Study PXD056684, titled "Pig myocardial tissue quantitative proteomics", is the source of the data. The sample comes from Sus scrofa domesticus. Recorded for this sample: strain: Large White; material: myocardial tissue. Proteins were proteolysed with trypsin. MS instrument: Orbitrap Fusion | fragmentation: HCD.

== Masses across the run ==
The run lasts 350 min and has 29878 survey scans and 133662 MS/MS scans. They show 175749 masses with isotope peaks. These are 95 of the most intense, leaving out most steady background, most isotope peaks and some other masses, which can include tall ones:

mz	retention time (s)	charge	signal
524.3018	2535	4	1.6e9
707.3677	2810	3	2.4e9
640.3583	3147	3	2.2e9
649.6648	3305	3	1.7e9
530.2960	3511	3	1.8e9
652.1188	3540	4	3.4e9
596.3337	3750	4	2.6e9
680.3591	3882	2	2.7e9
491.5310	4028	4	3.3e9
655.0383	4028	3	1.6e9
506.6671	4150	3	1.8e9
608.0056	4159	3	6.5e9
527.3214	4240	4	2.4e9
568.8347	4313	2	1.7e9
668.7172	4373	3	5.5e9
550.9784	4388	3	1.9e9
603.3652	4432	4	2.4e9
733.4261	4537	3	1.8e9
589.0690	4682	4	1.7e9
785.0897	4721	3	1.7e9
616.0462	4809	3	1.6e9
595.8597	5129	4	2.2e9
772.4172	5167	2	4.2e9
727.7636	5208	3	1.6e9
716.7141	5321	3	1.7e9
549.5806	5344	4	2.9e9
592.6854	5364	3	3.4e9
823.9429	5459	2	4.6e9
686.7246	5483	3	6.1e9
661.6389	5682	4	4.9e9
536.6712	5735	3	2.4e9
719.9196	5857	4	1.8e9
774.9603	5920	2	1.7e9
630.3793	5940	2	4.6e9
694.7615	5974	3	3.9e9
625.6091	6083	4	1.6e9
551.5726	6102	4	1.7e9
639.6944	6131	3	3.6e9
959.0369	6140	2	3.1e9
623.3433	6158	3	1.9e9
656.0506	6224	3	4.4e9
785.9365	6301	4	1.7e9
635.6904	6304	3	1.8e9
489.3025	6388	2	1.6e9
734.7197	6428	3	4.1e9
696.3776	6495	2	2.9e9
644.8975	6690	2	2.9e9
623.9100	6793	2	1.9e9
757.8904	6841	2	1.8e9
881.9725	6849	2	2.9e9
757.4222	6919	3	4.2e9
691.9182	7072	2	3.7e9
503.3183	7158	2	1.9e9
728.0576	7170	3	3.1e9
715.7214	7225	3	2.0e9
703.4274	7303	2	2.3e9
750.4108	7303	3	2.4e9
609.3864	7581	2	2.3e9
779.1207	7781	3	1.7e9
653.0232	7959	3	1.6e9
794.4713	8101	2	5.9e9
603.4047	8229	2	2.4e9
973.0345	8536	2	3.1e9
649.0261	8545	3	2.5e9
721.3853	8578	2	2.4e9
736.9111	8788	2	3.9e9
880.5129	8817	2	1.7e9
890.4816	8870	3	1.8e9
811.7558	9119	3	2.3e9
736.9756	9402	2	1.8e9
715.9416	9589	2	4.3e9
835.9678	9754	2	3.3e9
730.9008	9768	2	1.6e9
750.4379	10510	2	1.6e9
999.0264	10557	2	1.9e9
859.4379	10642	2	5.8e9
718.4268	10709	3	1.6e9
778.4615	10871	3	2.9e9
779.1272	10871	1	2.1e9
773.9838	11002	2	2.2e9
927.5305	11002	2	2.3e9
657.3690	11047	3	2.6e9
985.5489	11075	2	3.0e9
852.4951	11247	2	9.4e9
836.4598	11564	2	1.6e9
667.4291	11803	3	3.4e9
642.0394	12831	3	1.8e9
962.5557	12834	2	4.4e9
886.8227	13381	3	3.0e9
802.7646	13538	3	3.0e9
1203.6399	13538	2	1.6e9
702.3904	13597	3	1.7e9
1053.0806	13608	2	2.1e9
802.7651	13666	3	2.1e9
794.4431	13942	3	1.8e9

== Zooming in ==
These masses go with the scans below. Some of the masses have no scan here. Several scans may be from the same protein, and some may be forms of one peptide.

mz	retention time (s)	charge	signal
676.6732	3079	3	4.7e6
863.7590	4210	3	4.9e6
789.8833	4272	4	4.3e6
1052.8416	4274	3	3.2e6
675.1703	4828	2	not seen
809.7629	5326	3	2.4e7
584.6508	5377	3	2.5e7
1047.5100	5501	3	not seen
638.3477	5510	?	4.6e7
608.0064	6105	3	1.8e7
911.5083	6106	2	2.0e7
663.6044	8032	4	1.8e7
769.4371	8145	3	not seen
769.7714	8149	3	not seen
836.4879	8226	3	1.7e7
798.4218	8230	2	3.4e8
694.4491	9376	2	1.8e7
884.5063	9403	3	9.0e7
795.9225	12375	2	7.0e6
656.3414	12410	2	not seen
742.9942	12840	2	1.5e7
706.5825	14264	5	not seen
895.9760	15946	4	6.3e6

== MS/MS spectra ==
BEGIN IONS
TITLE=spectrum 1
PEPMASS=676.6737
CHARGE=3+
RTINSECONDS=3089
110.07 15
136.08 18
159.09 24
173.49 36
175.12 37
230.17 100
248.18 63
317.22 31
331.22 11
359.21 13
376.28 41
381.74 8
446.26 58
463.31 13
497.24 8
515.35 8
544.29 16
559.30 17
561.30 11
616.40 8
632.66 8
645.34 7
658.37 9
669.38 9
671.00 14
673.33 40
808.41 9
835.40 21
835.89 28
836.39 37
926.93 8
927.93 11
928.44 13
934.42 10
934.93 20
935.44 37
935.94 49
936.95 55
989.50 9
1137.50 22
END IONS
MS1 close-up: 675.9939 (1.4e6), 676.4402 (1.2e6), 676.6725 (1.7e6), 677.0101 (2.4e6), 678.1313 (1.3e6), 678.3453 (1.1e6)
Hits:
1) (tmt)-EGQEYWDEETRK(tmt) (confidence 0.99)
Source protein: MHC class I antigen (SLA-1, A0A9E8X5G2)
Annotation:
| m/z | ion |
|---|---|
| 376.28 | y1 |
| 317.22 | y3^2+ |
| 381.74 | y4^2+ |
| 446.26 | y5^2+ |
| 835.40 | y11^2+ |
| 359.21 | b1 |
| 544.29 | b3 |
| 673.33 | b4 |
| 1137.50 | b7 |
| 515.35 | y2-NH3 |
| 616.40 | y3-NH3 |
| 989.50 | y6-NH3 |
| 331.22 | a1 |
| 645.34 | a4 |
| 671.00 | prec-NH3^3+ |
| 136.08 | immonium Y |
| 159.09 | immonium W |
| 230.17 | cleaved tag |

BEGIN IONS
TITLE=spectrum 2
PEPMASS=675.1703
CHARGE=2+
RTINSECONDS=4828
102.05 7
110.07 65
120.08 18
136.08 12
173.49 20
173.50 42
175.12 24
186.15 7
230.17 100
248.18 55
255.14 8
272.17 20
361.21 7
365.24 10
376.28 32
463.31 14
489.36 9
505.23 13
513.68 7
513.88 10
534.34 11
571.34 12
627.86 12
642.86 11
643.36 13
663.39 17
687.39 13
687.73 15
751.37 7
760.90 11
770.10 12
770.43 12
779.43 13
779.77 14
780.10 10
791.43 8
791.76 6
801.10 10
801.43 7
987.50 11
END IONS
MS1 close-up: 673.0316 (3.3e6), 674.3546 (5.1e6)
Hits: unidentified

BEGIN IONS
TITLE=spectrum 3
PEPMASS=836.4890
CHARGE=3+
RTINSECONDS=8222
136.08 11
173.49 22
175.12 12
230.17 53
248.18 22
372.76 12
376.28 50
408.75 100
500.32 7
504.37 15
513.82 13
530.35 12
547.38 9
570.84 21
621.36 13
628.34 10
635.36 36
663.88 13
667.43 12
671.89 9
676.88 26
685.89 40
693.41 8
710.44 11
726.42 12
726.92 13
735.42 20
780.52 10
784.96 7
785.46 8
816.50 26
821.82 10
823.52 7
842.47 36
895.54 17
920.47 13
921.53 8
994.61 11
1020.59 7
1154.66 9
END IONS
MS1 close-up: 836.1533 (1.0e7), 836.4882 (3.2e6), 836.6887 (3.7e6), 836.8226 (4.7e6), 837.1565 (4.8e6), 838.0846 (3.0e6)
Hits: no reliable match

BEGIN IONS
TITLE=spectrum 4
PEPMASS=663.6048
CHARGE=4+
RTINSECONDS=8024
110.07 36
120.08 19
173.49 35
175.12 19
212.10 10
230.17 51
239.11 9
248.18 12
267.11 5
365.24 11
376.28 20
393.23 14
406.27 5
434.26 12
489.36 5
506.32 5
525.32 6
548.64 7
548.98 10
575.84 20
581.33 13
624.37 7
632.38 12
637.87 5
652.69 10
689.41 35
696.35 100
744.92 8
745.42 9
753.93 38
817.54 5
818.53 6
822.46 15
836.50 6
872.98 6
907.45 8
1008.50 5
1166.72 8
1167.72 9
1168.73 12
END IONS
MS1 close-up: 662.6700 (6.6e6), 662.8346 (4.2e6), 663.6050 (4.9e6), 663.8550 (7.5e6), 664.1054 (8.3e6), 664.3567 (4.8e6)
Hits: unidentified

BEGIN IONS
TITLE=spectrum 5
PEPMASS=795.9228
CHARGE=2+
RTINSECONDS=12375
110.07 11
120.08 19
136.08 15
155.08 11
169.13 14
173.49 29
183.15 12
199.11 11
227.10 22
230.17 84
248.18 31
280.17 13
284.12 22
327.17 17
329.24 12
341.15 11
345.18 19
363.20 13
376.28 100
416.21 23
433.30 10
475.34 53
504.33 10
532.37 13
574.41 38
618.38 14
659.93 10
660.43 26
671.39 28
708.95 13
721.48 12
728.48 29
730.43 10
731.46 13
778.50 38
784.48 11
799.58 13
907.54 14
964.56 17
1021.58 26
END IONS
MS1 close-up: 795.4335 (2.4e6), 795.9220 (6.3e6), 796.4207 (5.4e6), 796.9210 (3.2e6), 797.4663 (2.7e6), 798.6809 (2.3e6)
Hits:
1) (ac)-MLGPEGGEGFVVK(tmt) (confidence 0.99)
Source protein: Heterogeneous nuclear ribonucleoprotein F (HNRNPF, A0A4X1U2Y8)
Annotation:
| m/z | ion |
|---|---|
| 376.28 | y1 |
| 475.34 | y2 |
| 574.41 | y3 |
| 721.48 | y4 |
| 778.50 | y5 |
| 907.54 | y6 |
| 964.56 | y7 |
| 1021.58 | y8 |
| 284.12 | internal-GPE |
| 341.15 | internal-GPEG |
| 120.08 | immonium F |
| 230.17 | cleaved tag |

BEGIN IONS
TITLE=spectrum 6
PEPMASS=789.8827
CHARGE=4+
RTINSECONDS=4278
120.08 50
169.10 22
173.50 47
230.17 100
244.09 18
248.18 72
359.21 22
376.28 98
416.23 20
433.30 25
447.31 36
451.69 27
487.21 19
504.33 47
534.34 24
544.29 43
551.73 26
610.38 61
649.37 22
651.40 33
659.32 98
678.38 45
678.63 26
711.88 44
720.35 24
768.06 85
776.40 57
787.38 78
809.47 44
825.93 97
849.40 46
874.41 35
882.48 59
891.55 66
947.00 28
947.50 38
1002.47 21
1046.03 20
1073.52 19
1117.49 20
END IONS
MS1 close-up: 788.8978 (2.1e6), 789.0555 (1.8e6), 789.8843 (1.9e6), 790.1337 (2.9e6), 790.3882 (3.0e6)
Hits:
1) (tmt)-EGQDQSQDM(ox)ELVETRPSGDGTFQK(tmt) (confidence 0.99)
Source protein: MHC class I antigen (SLA-1, A0A9E8X5G2)
Annotation:
| m/z | ion |
|---|---|
| 376.28 | y1 |
| 504.33 | y2 |
| 651.40 | y3 |
| 809.47 | y5 |
| 711.88 | y11^2+ |
| 776.40 | y12^2+ |
| 825.93 | y13^2+ |
| 882.48 | y14^2+ |
| 947.00 | y15^2+ |
| 359.21 | b1 |
| 416.23 | b2 |
| 544.29 | b3 |
| 659.32 | b4 |
| 787.38 | b5 |
| 874.41 | b6 |
| 1002.47 | b7 |
| 1117.49 | b8 |
| 244.09 | internal-QD |
| 120.08 | immonium F |
| 230.17 | cleaved tag |
| 947.50 | y15^2+ isotope |

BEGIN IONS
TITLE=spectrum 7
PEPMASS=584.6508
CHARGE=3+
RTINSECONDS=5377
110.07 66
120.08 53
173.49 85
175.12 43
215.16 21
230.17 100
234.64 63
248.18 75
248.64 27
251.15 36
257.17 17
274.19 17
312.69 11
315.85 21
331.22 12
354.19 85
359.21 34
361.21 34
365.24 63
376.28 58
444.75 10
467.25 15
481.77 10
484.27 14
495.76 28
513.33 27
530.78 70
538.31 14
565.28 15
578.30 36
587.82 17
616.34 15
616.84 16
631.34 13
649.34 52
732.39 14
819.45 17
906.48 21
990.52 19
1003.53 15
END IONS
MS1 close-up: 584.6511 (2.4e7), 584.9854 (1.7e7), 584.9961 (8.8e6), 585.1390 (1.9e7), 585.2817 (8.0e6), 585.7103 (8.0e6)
Hits:
1) (tmt)-RDFTPSGIAGAFQR (confidence 0.99)
Source protein: ATP synthase F(0) complex subunit f, mitochondrial (ATP5MF, Q95339)
Annotation:
| m/z | ion |
|---|---|
| 175.12 | y1 |
| 578.30 | y5 |
| 649.34 | y6 |
| 819.45 | y8 |
| 906.48 | y9 |
| 1003.53 | y10 |
| 251.15 | b2^2+ |
| 467.25 | b6^2+ |
| 990.52 | b7 |
| 495.76 | b7^2+ |
| 587.82 | b9^2+ |
| 616.34 | b10^2+ |
| 484.27 | b2-NH3 |
| 631.34 | b3-NH3 |
| 732.39 | b4-NH3 |
| 120.08 | immonium F |
| 230.17 | cleaved tag |
| 616.84 | b10^2+ isotope |

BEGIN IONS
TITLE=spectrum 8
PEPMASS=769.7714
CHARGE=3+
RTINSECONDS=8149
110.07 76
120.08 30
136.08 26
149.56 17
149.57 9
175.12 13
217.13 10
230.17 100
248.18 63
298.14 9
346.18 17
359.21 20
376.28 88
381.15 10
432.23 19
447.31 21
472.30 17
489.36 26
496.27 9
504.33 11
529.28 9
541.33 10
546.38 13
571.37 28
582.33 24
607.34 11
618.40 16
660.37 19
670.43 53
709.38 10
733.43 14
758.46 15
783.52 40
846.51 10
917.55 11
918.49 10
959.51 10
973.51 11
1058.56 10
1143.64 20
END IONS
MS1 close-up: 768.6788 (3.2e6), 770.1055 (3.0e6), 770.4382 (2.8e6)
Hits:
1) (tmt)-EIVVIHQDPEALDEIK(tmt) with an M+1 precursor (confidence 0.99)
Source protein: Isoleucine--tRNA ligase, cytoplasmic (IARS1, A0A8D0NUF4)
Annotation:
| m/z | ion |
|---|---|
| 376.28 | y1 |
| 489.36 | y2 |
| 618.40 | y3 |
| 733.43 | y4 |
| 846.51 | y5 |
| 917.55 | y6 |
| 1143.64 | y8 |
| 359.21 | b1 |
| 472.30 | b2 |
| 571.37 | b3 |
| 670.43 | b4 |
| 783.52 | b5 |
| 582.33 | b8^2+ |
| 298.14 | internal-PEA |
| 381.15 | internal-HQD |
| 110.07 | immonium H |
| 230.17 | cleaved tag |

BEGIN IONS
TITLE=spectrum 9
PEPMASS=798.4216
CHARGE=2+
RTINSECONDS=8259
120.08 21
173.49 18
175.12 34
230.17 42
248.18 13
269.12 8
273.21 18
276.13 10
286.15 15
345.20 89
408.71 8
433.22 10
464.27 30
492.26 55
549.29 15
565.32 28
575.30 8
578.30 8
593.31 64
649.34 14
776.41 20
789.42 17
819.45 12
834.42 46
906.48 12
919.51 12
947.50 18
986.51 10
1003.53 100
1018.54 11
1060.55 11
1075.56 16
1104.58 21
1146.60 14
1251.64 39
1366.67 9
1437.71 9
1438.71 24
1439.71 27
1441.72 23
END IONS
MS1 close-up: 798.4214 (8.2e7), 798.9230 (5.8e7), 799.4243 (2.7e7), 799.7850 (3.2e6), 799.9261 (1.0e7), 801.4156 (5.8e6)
Relative to scan 7, the neutral mass is about 156.10 Da lighter. The peaks in common include that scan's y1, y5, y6, y8, y9 and y10. Moved by the same mass: that scan's b7 to 834.42 (b6 here).
Hits:
1) (tmt)-DFTPSGIAGAFQR (confidence 0.99)
Source protein: ATP synthase F(0) complex subunit f, mitochondrial (ATP5MF, Q95339)
Annotation:
| m/z | ion |
|---|---|
| 175.12 | y1 |
| 578.30 | y5 |
| 649.34 | y6 |
| 819.45 | y8 |
| 906.48 | y9 |
| 1003.53 | y10 |
| 1104.58 | y11 |
| 1251.64 | y12 |
| 345.20 | b1 |
| 492.26 | b2 |
| 593.31 | b3 |
| 834.42 | b6 |
| 947.50 | b7 |
| 1018.54 | b8 |
| 1075.56 | b9 |
| 1146.60 | b10 |
| 286.15 | y2-NH3 |
| 433.22 | y3-NH3 |
| 986.51 | y10-NH3 |
| 575.30 | b3-H2O |
| 464.27 | a2 |
| 565.32 | a3 |
| 919.51 | a7 |
| 789.42 | prec-H2O^2+ |
| 276.13 | internal-FQ |
| 120.08 | immonium F |
| 230.17 | cleaved tag |

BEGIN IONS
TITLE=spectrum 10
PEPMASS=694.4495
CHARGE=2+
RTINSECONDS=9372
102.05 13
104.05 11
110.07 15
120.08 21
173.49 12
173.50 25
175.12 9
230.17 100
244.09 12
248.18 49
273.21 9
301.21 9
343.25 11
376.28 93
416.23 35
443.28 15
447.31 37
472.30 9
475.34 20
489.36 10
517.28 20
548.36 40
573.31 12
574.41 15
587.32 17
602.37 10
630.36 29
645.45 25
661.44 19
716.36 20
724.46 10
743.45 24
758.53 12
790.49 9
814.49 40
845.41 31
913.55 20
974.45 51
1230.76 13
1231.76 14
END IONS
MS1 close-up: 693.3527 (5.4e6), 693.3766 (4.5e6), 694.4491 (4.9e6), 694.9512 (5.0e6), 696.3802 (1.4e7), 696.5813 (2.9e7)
Hits:
1) (tmt)-ADTLLAVVK(tmt) (confidence 0.99)
Source protein: Scaffold attachment factor B (SAFB, A0A4X1VQI6)
Annotation:
| m/z | ion |
|---|---|
| 376.28 | y1 |
| 475.34 | y2 |
| 574.41 | y3 |
| 645.45 | y4 |
| 758.53 | y5 |
| 301.21 | b1 |
| 416.23 | b2 |
| 517.28 | b3 |
| 630.36 | b4 |
| 743.45 | b5 |
| 814.49 | b6 |
| 913.55 | b7 |
| 273.21 | a1 |
| 602.37 | a4 |
| 230.17 | cleaved tag |
Apparently also in the isolation window: (tmt)-LEDEEEMNAELTAK(tmt), charge 3, m/z 694.02; its peaks: y2 447.31, b2 472.30, y3 548.36, b3 587.32, y4 661.44, b4 716.36, y5 790.49, b5 845.41, b6 974.45

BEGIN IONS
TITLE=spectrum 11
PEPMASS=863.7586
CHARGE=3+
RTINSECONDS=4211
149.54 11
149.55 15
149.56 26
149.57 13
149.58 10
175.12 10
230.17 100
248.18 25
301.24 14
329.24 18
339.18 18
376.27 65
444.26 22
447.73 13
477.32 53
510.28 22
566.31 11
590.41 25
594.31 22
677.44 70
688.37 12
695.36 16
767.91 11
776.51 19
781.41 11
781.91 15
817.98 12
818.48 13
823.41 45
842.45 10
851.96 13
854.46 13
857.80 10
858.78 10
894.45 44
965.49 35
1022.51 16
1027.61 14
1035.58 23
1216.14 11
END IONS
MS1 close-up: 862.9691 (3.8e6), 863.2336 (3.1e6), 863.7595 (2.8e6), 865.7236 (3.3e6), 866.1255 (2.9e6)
Hits:
1) (tmt)-GGSYTQAAGSDSDQGSDVSLTK(tmt) (confidence 0.99)
Source protein: MHC class I antigen (SLA-1, A0A9E8X5G2)
Annotation:
| m/z | ion |
|---|---|
| 376.27 | y1 |
| 477.32 | y2 |
| 590.41 | y3 |
| 677.44 | y4 |
| 776.51 | y5 |
| 1035.58 | y8 |
| 594.31 | b4 |
| 695.36 | b5 |
| 823.41 | b6 |
| 894.45 | b7 |
| 965.49 | b8 |
| 1022.51 | b9 |
| 566.31 | a4 |
| 230.17 | cleaved tag |

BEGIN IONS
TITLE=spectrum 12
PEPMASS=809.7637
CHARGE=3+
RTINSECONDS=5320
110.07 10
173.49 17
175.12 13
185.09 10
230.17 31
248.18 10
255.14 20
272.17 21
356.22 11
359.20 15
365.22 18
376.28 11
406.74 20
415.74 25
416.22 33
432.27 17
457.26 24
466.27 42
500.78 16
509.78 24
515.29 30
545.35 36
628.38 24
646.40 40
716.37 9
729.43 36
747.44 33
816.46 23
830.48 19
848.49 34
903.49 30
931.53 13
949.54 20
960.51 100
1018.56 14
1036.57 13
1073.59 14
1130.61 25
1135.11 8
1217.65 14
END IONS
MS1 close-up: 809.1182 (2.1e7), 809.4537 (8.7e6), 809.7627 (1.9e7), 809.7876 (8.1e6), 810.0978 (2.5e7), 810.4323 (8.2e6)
Hits:
1) (tmt)-TTITTTTSSSSGLGSSTIVGSPR (confidence 0.99)
Source protein: Myeloid associated differentiation marker (MYADM, A0A8D1RZD6)
Annotation:
| m/z | ion |
|---|---|
| 175.12 | y1 |
| 272.17 | y2 |
| 359.20 | y3 |
| 416.22 | y4 |
| 515.29 | y5 |
| 628.38 | y6 |
| 729.43 | y7 |
| 816.46 | y8 |
| 903.49 | y9 |
| 960.51 | y10 |
| 1073.59 | y11 |
| 1130.61 | y12 |
| 1217.65 | y13 |
| 432.27 | b2 |
| 545.35 | b3 |
| 646.40 | b4 |
| 747.44 | b5 |
| 848.49 | b6 |
| 949.54 | b7 |
| 1036.57 | b8 |
| 255.14 | y2-NH3 |
| 830.48 | b6-H2O |
| 931.53 | b7-H2O |
| 1018.56 | b8-H2O |
| 185.09 | internal-SP |
| 230.17 | cleaved tag |

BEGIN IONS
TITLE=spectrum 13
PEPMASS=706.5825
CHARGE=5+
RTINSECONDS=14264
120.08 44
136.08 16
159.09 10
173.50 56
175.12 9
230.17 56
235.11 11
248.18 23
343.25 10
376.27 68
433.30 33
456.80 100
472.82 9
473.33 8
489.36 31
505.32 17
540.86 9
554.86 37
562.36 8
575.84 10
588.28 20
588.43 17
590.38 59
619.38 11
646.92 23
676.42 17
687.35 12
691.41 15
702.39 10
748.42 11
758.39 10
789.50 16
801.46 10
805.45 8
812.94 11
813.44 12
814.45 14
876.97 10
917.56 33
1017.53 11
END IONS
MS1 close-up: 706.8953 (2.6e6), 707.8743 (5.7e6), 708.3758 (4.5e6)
Hits: none found

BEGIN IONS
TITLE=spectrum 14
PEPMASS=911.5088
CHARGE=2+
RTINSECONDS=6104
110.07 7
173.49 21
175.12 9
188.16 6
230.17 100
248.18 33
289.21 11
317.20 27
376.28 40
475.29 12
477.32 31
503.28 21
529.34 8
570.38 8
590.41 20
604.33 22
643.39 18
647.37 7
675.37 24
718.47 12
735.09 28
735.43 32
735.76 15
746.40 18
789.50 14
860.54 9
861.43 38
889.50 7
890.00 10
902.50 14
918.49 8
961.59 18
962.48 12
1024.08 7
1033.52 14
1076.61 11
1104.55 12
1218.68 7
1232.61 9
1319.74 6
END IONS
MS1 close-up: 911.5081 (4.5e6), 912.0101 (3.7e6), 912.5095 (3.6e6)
Hits:
1) (tmt)-SWTAADTAAQITK(tmt) (confidence 0.99)
Source protein: MHC class I antigen (SLA-1, A0A9E8X5G2)
Annotation:
| m/z | ion |
|---|---|
| 376.28 | y1 |
| 477.32 | y2 |
| 590.41 | y3 |
| 718.47 | y4 |
| 789.50 | y5 |
| 860.54 | y6 |
| 961.59 | y7 |
| 1076.61 | y8 |
| 1218.68 | y10 |
| 1319.74 | y11 |
| 317.20 | b1 |
| 503.28 | b2 |
| 604.33 | b3 |
| 675.37 | b4 |
| 746.40 | b5 |
| 861.43 | b6 |
| 962.48 | b7 |
| 1033.52 | b8 |
| 1104.55 | b9 |
| 1232.61 | b10 |
| 289.21 | a1 |
| 475.29 | a2 |
| 647.37 | a4 |
| 902.50 | prec-H2O^2+ |
| 230.17 | cleaved tag |

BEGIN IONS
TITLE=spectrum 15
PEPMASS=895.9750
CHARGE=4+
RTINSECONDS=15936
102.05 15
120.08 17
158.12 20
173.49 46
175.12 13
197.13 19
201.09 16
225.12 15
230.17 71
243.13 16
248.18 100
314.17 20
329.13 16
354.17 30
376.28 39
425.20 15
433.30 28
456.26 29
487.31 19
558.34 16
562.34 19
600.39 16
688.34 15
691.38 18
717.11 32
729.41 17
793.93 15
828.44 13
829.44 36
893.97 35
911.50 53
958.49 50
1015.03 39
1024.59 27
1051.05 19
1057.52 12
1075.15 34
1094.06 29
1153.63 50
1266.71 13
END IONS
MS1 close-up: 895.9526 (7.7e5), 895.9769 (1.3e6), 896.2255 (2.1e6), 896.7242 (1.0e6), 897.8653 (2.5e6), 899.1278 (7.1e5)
Hits: none found

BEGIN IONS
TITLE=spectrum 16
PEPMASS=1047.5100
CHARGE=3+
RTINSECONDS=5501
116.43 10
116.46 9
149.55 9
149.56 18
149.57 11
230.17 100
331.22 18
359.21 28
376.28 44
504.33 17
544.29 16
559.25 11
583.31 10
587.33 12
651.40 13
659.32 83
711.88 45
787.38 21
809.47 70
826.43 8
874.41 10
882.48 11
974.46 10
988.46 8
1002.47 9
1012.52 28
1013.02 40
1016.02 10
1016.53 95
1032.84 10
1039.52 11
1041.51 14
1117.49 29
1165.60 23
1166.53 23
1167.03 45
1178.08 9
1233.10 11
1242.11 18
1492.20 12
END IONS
Against scan 6, this peptide measures about 15.99 Da lighter. Recurring here: scan 6's b7, b8, y1, y2, y3, y5, y11^2+ and y14^2+.
Hits:
1) (tmt)-EGQDQSQDMELVETRPSGDGTFQK(tmt) (confidence 0.99)
Source protein: MHC class I antigen (SLA-1, A0A9E8X5G2)
Annotation:
| m/z | ion |
|---|---|
| 376.28 | y1 |
| 504.33 | y2 |
| 651.40 | y3 |
| 809.47 | y5 |
| 1165.60 | y9 |
| 583.31 | y9^2+ |
| 711.88 | y11^2+ |
| 882.48 | y14^2+ |
| 1012.52 | y16^2+ |
| 359.21 | b1 |
| 544.29 | b3 |
| 659.32 | b4 |
| 787.38 | b5 |
| 874.41 | b6 |
| 1002.47 | b7 |
| 1117.49 | b8 |
| 988.46 | b15^2+ |
| 1166.53 | b19^2+ |
| 1233.10 | y20-NH3^2+ |
| 331.22 | a1 |
| 1041.51 | prec-H2O^3+ |
| 230.17 | cleaved tag |
| 1013.02 | y16^2+ isotope |
| 1167.03 | b19^2+ isotope |

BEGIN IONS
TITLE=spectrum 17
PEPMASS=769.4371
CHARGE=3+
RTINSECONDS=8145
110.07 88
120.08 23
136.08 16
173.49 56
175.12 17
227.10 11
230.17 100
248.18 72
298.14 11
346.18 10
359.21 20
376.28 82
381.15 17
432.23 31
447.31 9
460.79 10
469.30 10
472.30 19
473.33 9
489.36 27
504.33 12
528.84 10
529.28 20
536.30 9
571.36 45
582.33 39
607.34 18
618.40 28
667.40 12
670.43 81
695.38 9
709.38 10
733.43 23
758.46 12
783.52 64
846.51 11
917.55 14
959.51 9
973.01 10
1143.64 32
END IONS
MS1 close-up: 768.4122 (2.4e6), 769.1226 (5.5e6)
Hits:
1) (tmt)-EIVVIHQDPEALDEIK(tmt) (confidence 0.99)
Source protein: Isoleucine--tRNA ligase, cytoplasmic (IARS1, A0A8D0NUF4)
Annotation:
| m/z | ion |
|---|---|
| 376.28 | y1 |
| 489.36 | y2 |
| 618.40 | y3 |
| 733.43 | y4 |
| 846.51 | y5 |
| 917.55 | y6 |
| 1143.64 | y8 |
| 359.21 | b1 |
| 472.30 | b2 |
| 571.36 | b3 |
| 670.43 | b4 |
| 783.52 | b5 |
| 460.79 | b6^2+ |
| 582.33 | b8^2+ |
| 695.38 | b10^2+ |
| 227.10 | internal-PE |
| 298.14 | internal-PEA |
| 381.15 | internal-HQD |
| 110.07 | immonium H |
| 230.17 | cleaved tag |

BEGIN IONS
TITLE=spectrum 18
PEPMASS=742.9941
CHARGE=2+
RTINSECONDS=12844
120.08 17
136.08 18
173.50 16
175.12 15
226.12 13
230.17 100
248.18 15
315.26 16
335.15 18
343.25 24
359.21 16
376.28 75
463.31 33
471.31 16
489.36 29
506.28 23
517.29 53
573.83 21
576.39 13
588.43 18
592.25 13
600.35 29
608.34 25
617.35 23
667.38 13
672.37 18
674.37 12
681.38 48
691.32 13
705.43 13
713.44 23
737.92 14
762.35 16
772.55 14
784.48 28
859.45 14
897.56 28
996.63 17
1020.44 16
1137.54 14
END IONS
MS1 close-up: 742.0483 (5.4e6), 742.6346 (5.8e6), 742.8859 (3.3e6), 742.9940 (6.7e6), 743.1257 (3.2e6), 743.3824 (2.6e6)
Hits:
1) (tmt)-LQELALVLK(tmt) (confidence 0.99)
Source protein: Transmembrane protein 120A isoform 1 (A0A480YVH6)
Annotation:
| m/z | ion |
|---|---|
| 376.28 | y1 |
| 489.36 | y2 |
| 588.43 | y3 |
| 772.55 | y5 |
| 343.25 | b1 |
| 471.31 | b2 |
| 600.35 | b3 |
| 713.44 | b4 |
| 784.48 | b5 |
| 897.56 | b6 |
| 996.63 | b7 |
| 315.26 | a1 |
| 230.17 | cleaved tag |
Apparently also in the isolation window: (tmt)-K(tmt)M(ox)EADLSQLQTEVEEAVQEC(cam)R, charge 4, m/z 742.62; its peaks: y1 175.12, y2 335.15, y4 592.25, y5 691.32, y6 762.35, y8 1020.44

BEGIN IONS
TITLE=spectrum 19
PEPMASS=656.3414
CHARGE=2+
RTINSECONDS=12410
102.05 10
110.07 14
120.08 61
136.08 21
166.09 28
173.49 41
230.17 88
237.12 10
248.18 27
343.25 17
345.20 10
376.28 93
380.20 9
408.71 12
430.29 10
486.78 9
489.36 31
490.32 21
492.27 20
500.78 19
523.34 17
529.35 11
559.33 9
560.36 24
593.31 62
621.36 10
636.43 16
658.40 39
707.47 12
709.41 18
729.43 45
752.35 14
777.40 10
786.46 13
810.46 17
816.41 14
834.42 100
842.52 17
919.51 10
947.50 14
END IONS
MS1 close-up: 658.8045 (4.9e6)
Relative to scan 9, the neutral mass is about 284.16 Da lighter. The peaks in common include scan 9's b1, b2, b3, b6 and b7.
Hits:
1) (tmt)-DFTPSGIAGAF (confidence 0.99)
Source protein: ATP synthase F(0) complex subunit f, mitochondrial (ATP5MF, Q95339)
Annotation:
| m/z | ion |
|---|---|
| 166.09 | y1 |
| 237.12 | y2 |
| 345.20 | b1 |
| 492.27 | b2 |
| 593.31 | b3 |
| 777.40 | b5 |
| 834.42 | b6 |
| 947.50 | b7 |
| 816.41 | b6-H2O |
| 919.51 | a7 |
| 120.08 | immonium F |
| 230.17 | cleaved tag |

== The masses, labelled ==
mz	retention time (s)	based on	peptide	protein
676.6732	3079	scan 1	(tmt)-EGQEYWDEETRK(tmt)	SLA-1
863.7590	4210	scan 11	(tmt)-GGSYTQAAGSDSDQGSDVSLTK(tmt)	SLA-1
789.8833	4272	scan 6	(tmt)-EGQDQSQDM(ox)ELVETRPSGDGTFQK(tmt)	SLA-1
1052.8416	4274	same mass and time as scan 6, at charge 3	(tmt)-EGQDQSQDM(ox)ELVETRPSGDGTFQK(tmt)	SLA-1
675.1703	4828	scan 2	no label	-
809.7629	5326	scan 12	(tmt)-TTITTTTSSSSGLGSSTIVGSPR	MYADM
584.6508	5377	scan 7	(tmt)-RDFTPSGIAGAFQR	ATP5MF
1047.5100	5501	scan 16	(tmt)-EGQDQSQDMELVETRPSGDGTFQK(tmt)	SLA-1
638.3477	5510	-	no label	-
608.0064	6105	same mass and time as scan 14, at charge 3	(tmt)-SWTAADTAAQITK(tmt)	SLA-1
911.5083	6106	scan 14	(tmt)-SWTAADTAAQITK(tmt)	SLA-1
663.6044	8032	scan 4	no label	-
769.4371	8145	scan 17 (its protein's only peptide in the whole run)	(tmt)-EIVVIHQDPEALDEIK(tmt)	IARS1 (rests on one peptide)
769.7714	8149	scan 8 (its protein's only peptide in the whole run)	(tmt)-EIVVIHQDPEALDEIK(tmt) with an M+1 precursor	IARS1 (rests on one peptide)
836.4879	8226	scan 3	no label	-
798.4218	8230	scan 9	(tmt)-DFTPSGIAGAFQR	ATP5MF
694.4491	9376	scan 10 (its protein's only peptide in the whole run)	(tmt)-ADTLLAVVK(tmt)	SAFB (rests on one peptide)
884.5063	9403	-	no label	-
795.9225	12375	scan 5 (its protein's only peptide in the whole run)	(ac)-MLGPEGGEGFVVK(tmt)	HNRNPF (rests on one peptide)
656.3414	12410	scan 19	(tmt)-DFTPSGIAGAF	ATP5MF
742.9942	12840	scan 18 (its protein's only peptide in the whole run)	(tmt)-LQELALVLK(tmt)	Transmembrane protein 120A isoform 1 (A0A480YVH6) (rests on one peptide)
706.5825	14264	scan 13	no label	-
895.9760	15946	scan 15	no label	-

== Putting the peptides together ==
- Scans 1, 6, 11, 14 and 16: 4 peptides of MHC class I antigen (SLA-1, A0A9E8X5G2). These scans cover residues 76-87, 153-165, 241-264 and 336-357 of its 361 residues.
- Scans 7, 9 and 19: 3 peptides of ATP synthase F(0) complex subunit f, mitochondrial (ATP5MF, Q95339). These scans cover residues 27-40 of its 88 residues.